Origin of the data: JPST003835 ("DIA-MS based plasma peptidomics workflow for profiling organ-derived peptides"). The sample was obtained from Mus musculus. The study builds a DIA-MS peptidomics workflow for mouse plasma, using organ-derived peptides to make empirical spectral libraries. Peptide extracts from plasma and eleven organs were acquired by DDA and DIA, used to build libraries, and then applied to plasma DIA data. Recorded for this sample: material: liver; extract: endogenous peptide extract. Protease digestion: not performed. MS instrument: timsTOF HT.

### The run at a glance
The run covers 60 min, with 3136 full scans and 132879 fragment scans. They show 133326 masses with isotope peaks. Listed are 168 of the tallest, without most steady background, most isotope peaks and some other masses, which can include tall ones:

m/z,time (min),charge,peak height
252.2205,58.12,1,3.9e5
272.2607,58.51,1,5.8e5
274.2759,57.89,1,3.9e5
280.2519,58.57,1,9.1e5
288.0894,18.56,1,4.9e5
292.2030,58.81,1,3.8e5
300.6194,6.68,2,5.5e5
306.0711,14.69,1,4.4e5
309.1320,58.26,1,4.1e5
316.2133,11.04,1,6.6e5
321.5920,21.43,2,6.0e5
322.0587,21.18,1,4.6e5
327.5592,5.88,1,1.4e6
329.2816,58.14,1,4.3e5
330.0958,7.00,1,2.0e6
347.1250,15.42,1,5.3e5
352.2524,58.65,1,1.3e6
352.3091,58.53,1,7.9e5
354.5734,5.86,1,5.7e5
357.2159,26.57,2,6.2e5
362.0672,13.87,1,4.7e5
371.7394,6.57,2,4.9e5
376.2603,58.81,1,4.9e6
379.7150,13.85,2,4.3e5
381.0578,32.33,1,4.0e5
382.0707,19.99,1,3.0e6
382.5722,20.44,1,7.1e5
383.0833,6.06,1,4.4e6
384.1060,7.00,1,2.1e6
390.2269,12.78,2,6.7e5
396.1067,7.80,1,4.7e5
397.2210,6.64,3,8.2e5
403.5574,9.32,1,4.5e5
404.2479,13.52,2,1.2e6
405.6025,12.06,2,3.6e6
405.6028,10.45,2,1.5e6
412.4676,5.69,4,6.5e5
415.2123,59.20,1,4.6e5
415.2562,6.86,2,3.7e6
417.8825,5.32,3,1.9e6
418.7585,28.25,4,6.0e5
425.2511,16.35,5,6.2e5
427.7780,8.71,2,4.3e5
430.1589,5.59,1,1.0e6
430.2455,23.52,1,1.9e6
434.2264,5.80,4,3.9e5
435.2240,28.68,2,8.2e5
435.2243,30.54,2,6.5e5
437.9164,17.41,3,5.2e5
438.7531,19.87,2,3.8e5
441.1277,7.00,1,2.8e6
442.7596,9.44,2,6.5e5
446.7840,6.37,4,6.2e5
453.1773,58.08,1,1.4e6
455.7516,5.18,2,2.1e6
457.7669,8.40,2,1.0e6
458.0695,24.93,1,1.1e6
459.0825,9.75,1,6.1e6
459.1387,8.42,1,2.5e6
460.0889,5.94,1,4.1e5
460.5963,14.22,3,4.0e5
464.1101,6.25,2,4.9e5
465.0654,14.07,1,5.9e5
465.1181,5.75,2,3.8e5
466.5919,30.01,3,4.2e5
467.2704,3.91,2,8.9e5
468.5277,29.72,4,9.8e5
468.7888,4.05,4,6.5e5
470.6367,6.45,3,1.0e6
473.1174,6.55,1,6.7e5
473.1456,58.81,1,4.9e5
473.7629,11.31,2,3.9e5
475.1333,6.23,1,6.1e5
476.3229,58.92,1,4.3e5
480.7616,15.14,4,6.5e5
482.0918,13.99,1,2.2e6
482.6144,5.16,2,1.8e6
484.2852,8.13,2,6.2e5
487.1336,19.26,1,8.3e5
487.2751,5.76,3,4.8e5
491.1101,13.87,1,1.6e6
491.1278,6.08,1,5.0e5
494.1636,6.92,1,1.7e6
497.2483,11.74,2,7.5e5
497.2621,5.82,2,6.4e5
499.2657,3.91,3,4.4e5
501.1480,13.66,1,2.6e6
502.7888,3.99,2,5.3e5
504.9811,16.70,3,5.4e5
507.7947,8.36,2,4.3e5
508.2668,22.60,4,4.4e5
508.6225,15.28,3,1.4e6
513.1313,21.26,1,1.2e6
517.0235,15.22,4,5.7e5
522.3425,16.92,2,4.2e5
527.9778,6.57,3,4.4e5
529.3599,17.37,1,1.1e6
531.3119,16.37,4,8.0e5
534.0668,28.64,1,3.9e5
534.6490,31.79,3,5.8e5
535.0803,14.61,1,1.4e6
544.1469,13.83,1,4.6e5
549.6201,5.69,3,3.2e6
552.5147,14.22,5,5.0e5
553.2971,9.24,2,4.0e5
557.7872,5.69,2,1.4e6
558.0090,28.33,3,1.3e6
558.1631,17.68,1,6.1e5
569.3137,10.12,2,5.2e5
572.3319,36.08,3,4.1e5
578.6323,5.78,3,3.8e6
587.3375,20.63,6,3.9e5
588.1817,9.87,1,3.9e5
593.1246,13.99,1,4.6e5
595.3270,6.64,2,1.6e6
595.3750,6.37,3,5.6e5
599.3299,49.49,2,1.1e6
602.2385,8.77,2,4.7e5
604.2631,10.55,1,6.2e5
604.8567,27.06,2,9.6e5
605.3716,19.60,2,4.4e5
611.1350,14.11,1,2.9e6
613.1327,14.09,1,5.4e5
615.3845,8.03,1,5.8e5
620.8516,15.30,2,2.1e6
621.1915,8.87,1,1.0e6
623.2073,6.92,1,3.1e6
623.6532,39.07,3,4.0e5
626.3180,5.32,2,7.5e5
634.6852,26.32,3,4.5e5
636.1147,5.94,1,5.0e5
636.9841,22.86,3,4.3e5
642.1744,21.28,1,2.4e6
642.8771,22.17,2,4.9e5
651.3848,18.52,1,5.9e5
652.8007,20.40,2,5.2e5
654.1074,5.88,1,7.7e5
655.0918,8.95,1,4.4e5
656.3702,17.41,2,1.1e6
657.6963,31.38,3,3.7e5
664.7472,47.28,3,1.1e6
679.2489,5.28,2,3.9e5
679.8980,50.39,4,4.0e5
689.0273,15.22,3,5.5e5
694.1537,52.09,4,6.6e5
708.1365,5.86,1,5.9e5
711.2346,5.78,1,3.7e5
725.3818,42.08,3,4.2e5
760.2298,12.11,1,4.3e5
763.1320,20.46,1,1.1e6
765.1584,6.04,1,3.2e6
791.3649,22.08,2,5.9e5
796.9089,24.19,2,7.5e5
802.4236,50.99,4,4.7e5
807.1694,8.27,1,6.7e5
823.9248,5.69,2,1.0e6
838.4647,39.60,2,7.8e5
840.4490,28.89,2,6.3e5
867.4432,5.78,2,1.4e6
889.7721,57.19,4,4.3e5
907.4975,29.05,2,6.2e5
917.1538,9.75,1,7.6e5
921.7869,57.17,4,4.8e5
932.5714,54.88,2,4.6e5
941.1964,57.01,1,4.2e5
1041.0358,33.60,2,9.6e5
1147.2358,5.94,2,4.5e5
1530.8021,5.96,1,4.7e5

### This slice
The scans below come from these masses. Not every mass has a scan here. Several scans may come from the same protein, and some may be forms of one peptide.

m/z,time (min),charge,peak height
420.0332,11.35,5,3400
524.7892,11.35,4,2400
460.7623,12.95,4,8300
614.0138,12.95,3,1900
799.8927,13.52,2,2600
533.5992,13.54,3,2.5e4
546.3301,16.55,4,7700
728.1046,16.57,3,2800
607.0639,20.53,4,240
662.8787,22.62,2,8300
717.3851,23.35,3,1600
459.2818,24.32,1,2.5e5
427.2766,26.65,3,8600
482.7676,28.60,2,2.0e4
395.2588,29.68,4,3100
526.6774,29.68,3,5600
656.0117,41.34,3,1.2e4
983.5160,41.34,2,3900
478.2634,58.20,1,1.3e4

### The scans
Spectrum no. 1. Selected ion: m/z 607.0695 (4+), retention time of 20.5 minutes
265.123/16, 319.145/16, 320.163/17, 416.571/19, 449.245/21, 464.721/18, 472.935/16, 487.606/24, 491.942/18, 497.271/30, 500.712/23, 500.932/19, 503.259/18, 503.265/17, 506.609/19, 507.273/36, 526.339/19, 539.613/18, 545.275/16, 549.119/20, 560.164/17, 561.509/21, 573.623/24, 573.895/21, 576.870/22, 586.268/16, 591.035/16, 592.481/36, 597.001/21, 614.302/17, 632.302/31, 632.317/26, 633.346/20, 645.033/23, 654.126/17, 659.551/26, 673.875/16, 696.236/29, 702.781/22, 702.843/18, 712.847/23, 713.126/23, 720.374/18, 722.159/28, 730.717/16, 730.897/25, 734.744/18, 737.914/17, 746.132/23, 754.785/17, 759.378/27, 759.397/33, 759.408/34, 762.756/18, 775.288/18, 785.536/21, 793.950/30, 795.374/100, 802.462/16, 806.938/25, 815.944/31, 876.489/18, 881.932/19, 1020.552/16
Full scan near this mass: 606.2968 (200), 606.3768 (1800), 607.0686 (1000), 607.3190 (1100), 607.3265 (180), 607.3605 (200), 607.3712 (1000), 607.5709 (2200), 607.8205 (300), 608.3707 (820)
Match: HPKTKAFIAHGGTNGIYEAIYH 0.90
Annotated peaks:
319.145: y2
503.259: y4
632.302: y5
795.374: y6
881.932: y16^2
673.875: b13^2
730.897: b14^2
487.606: b14^3
759.397: b15^2
506.609: b15^3
815.944: b16^2
614.302: y5-18
806.938: b16-18^2
526.339: internal-PKTKA

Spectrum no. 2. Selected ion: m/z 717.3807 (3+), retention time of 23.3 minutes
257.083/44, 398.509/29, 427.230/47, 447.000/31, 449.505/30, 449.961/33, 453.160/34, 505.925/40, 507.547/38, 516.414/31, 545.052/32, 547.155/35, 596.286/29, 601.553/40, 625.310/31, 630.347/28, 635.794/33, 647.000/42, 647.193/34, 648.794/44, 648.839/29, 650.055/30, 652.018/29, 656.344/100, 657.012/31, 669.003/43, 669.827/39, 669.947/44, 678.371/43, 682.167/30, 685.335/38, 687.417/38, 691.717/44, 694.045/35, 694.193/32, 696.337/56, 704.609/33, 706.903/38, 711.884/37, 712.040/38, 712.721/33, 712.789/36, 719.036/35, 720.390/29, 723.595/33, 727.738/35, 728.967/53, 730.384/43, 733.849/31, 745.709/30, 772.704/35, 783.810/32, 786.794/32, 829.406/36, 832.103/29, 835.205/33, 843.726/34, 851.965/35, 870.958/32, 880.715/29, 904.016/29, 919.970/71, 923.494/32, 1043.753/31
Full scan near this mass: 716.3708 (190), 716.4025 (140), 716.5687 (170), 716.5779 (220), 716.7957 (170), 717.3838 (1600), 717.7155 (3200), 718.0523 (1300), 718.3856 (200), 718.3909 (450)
Match: ALKTVINDPSYKENAMRLS 0.60 / none of these 0.40
Annotated peaks:
730.384: b13^2

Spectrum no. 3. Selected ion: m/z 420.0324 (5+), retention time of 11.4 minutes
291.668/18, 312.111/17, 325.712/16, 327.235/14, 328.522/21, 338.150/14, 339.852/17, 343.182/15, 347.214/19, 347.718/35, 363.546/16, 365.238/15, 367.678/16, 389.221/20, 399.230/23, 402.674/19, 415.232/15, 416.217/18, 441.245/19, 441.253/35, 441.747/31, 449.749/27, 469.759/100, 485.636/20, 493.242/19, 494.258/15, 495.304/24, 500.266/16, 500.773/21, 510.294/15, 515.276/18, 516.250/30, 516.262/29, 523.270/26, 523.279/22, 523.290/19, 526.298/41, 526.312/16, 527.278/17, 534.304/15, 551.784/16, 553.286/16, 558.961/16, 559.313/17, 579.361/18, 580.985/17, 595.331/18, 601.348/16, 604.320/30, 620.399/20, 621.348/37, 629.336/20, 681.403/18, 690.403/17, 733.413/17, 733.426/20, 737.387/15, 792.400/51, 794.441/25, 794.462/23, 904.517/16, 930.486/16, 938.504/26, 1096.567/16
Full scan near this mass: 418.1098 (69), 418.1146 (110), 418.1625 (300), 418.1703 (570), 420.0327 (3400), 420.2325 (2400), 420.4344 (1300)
Match: RFDGKKPDTLGSNTRLYK 0.90
Annotated peaks:
579.361: y4
441.245: y7^2
938.504: y8
469.759: y8^2
526.298: y9^2
604.320: b5
523.279: b9^2
534.304: internal-TRLY

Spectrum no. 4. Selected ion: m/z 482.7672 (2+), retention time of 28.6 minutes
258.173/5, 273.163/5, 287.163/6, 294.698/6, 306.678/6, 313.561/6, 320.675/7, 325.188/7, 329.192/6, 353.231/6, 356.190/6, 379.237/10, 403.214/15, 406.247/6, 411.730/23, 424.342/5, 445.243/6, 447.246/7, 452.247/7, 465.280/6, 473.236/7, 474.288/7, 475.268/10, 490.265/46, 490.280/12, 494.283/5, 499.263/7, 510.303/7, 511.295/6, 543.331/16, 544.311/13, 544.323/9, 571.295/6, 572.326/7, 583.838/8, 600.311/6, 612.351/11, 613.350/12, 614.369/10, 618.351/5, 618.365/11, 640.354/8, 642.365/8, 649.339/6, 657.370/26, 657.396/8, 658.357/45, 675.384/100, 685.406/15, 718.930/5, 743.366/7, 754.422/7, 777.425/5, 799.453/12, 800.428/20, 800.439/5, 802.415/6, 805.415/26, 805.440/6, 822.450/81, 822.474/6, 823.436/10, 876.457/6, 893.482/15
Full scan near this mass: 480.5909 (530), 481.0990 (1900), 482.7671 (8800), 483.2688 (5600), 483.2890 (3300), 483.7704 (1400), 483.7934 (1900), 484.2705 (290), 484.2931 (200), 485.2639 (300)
Match: AAFGKPINF 0.99
Annotated peaks:
490.265: y4
618.365: y5
675.384: y6
822.450: y7
411.730: y7^2
893.482: y8
447.246: y8^2
475.268: b5
572.326: b6
685.406: b7
799.453: b8
473.236: y4-17
658.357: y6-17
805.415: y7-17
403.214: y7-17^2
876.457: y8-17
544.323: a6
325.188: internal-PIN

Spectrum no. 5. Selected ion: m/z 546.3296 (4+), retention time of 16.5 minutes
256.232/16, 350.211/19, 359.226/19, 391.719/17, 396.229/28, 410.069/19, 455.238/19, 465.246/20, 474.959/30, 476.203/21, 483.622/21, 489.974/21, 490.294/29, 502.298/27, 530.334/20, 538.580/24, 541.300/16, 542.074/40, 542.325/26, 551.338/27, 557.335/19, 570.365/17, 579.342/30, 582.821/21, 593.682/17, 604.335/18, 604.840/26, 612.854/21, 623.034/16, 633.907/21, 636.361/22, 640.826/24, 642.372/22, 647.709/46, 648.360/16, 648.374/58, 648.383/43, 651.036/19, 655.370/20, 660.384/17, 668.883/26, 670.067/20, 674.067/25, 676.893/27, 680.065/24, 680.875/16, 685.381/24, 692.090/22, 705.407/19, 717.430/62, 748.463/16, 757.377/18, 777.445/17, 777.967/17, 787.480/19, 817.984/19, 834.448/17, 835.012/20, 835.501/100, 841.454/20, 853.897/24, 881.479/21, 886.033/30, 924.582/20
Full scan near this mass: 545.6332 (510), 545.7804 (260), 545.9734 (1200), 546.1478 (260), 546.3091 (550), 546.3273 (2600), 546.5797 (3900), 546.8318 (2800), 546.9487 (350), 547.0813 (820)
Match: KIGNTPMVRINKISKNAGLK 0.90
Annotated peaks:
502.298: y5
717.430: y7
835.012: y15^2
647.709: y18^3
841.454: b8
612.854: b11^2
676.893: b12^2
350.211: y7-18^2
777.967: y14-17^2
396.229: b4-17
604.335: b11-17^2
542.074: prec-17^4
542.325: prec-17^4 iso1
604.840: b11-17^2 iso1

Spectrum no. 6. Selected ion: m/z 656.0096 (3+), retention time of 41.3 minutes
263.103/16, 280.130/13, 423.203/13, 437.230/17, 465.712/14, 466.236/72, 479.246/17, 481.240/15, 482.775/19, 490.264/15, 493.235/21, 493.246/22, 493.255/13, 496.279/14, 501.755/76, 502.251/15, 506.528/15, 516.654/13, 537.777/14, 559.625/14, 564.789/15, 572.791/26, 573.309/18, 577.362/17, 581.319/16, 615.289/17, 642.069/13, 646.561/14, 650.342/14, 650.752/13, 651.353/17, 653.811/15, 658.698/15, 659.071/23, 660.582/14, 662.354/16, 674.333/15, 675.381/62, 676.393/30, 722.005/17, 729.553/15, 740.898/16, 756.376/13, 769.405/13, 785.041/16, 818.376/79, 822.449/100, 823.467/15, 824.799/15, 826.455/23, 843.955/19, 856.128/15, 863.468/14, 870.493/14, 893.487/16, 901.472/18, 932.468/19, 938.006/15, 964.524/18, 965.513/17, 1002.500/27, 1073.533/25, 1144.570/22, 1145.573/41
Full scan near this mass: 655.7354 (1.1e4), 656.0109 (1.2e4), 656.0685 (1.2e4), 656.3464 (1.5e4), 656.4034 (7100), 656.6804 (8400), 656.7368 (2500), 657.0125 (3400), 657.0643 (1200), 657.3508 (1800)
Compared with scan 4, the neutral mass is about 1001.49 Da heavier. The peaks in common include scan 4's y4, y6, y7 and y8.
Match: EAFREANLAAAFGKPINF 0.90
Annotated peaks:
280.130: y2
490.264: y4
675.381: y6
822.449: y7
893.487: y8
964.524: y9
482.775: y9^2
818.376: b7
466.236: b8^2
1002.500: b9
501.755: b9^2
1073.533: b10
1144.570: b11
572.791: b11^2
843.955: b16^2
263.103: y2-17
615.289: b5-18
493.246: b9-17^2
650.342: prec-17^3

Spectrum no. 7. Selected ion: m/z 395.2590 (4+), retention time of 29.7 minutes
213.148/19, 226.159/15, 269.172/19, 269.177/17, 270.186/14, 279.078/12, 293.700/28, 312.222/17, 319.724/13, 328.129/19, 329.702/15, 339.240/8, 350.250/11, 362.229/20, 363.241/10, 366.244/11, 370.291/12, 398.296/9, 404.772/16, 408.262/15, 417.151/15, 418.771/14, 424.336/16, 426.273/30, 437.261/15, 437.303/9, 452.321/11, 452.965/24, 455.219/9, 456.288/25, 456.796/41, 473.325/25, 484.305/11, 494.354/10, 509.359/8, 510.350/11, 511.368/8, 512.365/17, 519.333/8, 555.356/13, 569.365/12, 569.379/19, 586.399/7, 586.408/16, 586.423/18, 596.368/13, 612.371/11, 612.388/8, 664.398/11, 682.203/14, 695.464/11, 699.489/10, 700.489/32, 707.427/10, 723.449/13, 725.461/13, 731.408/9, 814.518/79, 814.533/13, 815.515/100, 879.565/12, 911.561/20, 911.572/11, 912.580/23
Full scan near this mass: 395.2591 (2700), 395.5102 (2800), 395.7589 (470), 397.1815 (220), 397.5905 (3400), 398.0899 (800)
Match: KSPKILPDILRKIG 0.99
Annotated peaks:
473.325: y4
586.408: y5
293.700: y5^2
699.489: y6
350.250: y6^2
814.518: y7
911.572: y8
456.288: y8^2
569.365: y10^2
725.461: y13^2
695.464: b12^2
569.379: y5-17
269.172: b5-17^2
339.240: internal-PKI
426.273: internal-SPKI
723.449: internal-PDILRK

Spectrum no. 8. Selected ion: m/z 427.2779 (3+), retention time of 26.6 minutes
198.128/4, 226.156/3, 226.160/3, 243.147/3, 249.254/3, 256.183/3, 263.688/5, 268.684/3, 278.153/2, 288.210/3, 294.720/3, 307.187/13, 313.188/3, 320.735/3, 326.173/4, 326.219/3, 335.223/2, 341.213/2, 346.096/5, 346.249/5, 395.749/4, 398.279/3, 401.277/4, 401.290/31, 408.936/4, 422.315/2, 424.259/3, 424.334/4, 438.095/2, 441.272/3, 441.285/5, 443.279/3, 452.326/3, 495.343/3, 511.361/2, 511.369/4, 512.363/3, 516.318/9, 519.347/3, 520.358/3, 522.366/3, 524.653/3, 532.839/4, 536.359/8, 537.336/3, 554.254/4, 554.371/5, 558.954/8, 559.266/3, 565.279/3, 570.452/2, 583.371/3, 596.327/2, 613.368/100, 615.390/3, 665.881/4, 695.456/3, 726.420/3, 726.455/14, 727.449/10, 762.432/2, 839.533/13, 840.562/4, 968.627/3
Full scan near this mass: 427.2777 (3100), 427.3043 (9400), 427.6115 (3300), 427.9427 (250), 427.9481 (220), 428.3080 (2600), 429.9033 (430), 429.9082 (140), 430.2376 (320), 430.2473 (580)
Compared with scan 7, this peptide measures about 298.20 Da lighter. Shifted by that mass, divided by the ion's charge: scan 7's y6 to 401.290 (y3 here), y7 to 516.318 (y4 here), y8 to 613.368 (y5 here), y8^2 to 307.187 (y5^2 here).
Match: KSPKILPDILR 0.99
Annotated peaks:
401.290: y3
516.318: y4
613.368: y5
307.187: y5^2
726.455: y6
839.533: y7
532.839: y9^2
313.188: b3
441.285: b4
554.371: b5
424.259: b4-17
536.359: b5-18
537.336: b5-17
268.684: b5-18^2
226.156: internal-PK
326.173: internal-LPD
452.326: internal-PKIL

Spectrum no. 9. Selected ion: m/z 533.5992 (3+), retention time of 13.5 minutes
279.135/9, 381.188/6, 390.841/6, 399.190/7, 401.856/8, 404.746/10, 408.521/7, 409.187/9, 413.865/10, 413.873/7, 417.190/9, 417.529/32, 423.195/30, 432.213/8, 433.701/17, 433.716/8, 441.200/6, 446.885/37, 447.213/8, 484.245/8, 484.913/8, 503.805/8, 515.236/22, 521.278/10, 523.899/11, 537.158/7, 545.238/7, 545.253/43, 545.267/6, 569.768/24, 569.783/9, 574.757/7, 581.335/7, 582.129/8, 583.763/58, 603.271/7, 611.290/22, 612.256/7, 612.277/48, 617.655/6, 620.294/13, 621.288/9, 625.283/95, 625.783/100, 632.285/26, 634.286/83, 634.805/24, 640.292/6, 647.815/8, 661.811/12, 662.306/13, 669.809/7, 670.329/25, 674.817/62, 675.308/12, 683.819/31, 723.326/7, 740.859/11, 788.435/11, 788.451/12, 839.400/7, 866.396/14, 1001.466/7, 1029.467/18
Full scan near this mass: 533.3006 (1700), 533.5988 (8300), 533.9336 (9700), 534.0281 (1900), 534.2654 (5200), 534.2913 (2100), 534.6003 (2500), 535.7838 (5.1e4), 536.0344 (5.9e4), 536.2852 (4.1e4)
Match: RAMADSPHYHTVLT 0.99
Annotated peaks:
545.253: b5
632.285: b6
866.396: b8
433.701: b8^2
1029.467: b9
515.236: b9^2
583.763: b10^2
634.286: b11^2
683.819: b12^2
574.757: b10-18^2
625.283: b11-18^2
625.783: b11-17^2
674.817: b12-18^2
675.308: b12-17^2
1001.466: a9

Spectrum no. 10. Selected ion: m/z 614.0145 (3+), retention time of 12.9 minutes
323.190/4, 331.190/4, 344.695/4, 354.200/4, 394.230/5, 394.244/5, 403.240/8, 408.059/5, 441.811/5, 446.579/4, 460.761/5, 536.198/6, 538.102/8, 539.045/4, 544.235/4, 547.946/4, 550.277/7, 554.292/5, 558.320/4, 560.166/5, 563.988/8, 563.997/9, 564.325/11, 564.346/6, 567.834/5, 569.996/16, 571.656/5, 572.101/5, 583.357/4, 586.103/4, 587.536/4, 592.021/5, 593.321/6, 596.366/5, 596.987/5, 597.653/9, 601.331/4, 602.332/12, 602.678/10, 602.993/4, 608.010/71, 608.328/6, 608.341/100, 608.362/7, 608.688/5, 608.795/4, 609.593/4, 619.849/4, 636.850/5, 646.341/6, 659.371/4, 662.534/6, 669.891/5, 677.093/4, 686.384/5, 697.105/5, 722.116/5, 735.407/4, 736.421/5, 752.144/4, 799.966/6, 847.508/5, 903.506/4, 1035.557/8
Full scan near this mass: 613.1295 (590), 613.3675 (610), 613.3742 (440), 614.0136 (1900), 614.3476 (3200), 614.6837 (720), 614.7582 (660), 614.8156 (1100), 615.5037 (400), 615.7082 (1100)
Match: QNKVVHVNGFGKITGKN 0.60 / none of these 0.40
Annotated peaks:
1035.557: y10
735.407: y14^2
403.240: b7^2
903.506: y9-18
344.695: b6-18^2
394.230: b7-18^2
646.341: b12-17^2
608.010: prec-18^3
608.341: prec-17^3

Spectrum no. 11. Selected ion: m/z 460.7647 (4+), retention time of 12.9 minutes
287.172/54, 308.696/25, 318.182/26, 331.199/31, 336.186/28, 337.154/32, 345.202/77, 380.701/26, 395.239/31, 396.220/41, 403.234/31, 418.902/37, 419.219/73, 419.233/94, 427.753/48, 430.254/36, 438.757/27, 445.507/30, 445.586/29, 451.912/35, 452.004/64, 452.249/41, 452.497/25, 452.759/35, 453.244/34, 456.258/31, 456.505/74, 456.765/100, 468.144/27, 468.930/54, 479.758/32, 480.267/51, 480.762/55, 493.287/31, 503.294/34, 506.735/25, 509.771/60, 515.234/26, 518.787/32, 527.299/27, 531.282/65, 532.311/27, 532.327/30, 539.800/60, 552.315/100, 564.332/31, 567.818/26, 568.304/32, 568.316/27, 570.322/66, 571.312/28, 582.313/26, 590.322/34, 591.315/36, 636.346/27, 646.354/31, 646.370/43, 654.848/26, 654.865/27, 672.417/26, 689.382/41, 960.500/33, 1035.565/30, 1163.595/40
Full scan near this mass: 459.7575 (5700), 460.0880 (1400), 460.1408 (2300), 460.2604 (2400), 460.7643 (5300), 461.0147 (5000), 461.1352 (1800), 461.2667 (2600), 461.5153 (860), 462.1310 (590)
Match: QNKVVHVNGFGKITGKN 0.90
Annotated peaks:
318.182: y3
419.219: y4
532.311: y5
1035.565: y10
567.818: y11^2
636.346: y12^2
403.234: b7^2
654.865: b12^2
527.299: b15^3
452.249: y9-18^2
509.771: y10-17^2
453.244: b4-17
552.315: b5-17
689.382: b6-17
479.758: b9-18^2
1163.595: b11-17
646.354: b12-17^2
456.258: prec-18^4
456.505: prec-17^4
287.172: internal-TGK
568.316: y11^2 iso1

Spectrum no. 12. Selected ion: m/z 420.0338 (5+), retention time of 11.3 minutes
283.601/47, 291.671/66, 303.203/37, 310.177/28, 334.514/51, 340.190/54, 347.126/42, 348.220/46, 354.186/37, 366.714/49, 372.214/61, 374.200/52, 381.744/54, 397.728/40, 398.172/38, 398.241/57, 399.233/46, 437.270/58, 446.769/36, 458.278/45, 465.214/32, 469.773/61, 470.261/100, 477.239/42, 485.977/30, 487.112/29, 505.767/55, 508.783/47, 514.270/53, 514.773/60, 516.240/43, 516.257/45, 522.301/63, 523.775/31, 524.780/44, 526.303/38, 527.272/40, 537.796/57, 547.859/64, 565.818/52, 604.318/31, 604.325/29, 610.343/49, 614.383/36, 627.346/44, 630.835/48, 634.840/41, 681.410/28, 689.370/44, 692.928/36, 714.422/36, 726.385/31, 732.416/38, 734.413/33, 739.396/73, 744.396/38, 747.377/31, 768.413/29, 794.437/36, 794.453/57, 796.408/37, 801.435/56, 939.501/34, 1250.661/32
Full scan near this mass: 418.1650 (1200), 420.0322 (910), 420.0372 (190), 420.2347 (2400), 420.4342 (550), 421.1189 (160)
Match: RFDGKKPDTLGSNTRLYK 0.90
Annotated peaks:
310.177: y2
794.453: y6
397.728: y6^2
526.303: y9^2
604.318: b5
732.416: b6
366.714: b6^2
1250.661: y11-17
514.270: b9-18^2
514.773: b9-18^2 iso1

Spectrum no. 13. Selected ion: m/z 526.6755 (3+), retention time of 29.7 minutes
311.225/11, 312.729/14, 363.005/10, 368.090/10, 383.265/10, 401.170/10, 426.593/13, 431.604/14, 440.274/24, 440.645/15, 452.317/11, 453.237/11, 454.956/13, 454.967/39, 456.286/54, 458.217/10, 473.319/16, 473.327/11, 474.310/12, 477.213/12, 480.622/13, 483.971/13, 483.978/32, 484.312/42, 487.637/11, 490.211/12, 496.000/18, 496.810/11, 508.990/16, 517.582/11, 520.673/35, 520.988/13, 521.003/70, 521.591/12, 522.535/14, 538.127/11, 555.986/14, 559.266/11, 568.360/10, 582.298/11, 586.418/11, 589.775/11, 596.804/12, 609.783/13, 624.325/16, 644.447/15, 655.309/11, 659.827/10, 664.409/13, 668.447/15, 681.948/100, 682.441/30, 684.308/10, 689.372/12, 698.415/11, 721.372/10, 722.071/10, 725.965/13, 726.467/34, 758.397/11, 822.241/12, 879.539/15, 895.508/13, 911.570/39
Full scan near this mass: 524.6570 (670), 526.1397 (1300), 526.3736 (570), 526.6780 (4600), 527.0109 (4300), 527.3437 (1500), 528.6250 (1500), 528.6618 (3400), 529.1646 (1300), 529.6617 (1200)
The same neutral mass as scan 7, at another charge and at about the same time. Shared peaks include scan 7's y4, y8 and y8^2.
Match: KSPKILPDILRKIG 0.90
Annotated peaks:
473.319: y4
911.570: y8
456.286: y8^2
681.948: y12^2
454.967: y12^3
483.978: y13^3
879.539: b8
440.274: b8^2
496.810: b9^2
520.673: prec-18^3
521.003: prec-17^3
664.409: internal-PKILPD
484.312: y13^3 iso1

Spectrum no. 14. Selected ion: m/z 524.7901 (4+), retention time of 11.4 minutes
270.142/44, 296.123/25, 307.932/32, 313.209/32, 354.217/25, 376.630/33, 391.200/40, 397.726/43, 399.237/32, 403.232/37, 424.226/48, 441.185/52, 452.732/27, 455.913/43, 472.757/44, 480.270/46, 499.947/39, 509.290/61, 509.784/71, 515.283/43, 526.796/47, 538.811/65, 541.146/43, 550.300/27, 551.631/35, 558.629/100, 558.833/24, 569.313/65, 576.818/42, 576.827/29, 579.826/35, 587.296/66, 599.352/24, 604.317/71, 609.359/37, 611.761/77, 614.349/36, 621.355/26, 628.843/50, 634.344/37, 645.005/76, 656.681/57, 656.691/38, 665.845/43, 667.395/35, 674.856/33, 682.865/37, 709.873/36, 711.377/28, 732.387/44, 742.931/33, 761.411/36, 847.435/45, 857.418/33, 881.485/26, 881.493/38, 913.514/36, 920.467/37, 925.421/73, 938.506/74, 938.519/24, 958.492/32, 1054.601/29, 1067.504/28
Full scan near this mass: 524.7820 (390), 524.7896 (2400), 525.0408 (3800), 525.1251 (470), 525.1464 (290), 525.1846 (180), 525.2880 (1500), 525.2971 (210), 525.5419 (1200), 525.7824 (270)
Match: RFDGKKPDTLGSNTRLYK 0.90
Annotated peaks:
397.726: y6^2
881.485: y7
938.506: y8
576.818: y10^2
634.344: y11^2
682.865: y12^2
604.317: b5
472.757: b8^2
579.826: b10^2
558.629: b15^3
587.296: b5-17

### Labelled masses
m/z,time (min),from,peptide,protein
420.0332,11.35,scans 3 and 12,RFDGKKPDTLGSNTRLYK,Ugt2b1
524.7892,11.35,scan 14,RFDGKKPDTLGSNTRLYK,Ugt2b1
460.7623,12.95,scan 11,QNKVVHVNGFGKITGKN,Dld
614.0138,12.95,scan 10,QNKVVHVNGFGKITGKN (uncertain),"Dld, if the peptide is right"
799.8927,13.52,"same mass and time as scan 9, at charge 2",RAMADSPHYHTVLT,Cbs
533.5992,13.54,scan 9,RAMADSPHYHTVLT,Cbs
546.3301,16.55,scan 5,KIGNTPMVRINKISKNAGLK,Cbs
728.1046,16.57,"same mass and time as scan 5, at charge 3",KIGNTPMVRINKISKNAGLK,Cbs
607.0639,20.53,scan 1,HPKTKAFIAHGGTNGIYEAIYH,Ugt2b1
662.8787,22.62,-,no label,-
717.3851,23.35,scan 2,ALKTVINDPSYKENAMRLS (uncertain),"Ugt2b1, if the peptide is right"
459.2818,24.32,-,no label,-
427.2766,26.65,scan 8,KSPKILPDILR,Cbs
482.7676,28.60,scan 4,AAFGKPINF,Dld
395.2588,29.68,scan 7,KSPKILPDILRKIG,Cbs
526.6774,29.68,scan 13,KSPKILPDILRKIG,Cbs
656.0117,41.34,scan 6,EAFREANLAAAFGKPINF,Dld
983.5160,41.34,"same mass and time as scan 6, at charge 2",EAFREANLAAAFGKPINF,Dld
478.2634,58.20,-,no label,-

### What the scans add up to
- Scans 1, 3, 12 and 14: 2 peptides of UDP-glucuronosyltransferase (Ugt2b1, Q8R084). These scans cover residues 339-356 and 366-387 of its 529 residues. Scan 2 may belong here too.
- Scans 4, 6 and 11: 3 peptides of Dihydrolipoyl dehydrogenase, mitochondrial (Dld, O08749). These scans cover residues 144-160 and 492-509 of its 509 residues. Scan 10 may belong here too.
- Scans 5, 7, 8, 9 and 13: 4 peptides of Cystathionine beta-synthase (Cbs, Q91WT9). These scans cover residues 55-99 of its 561 residues.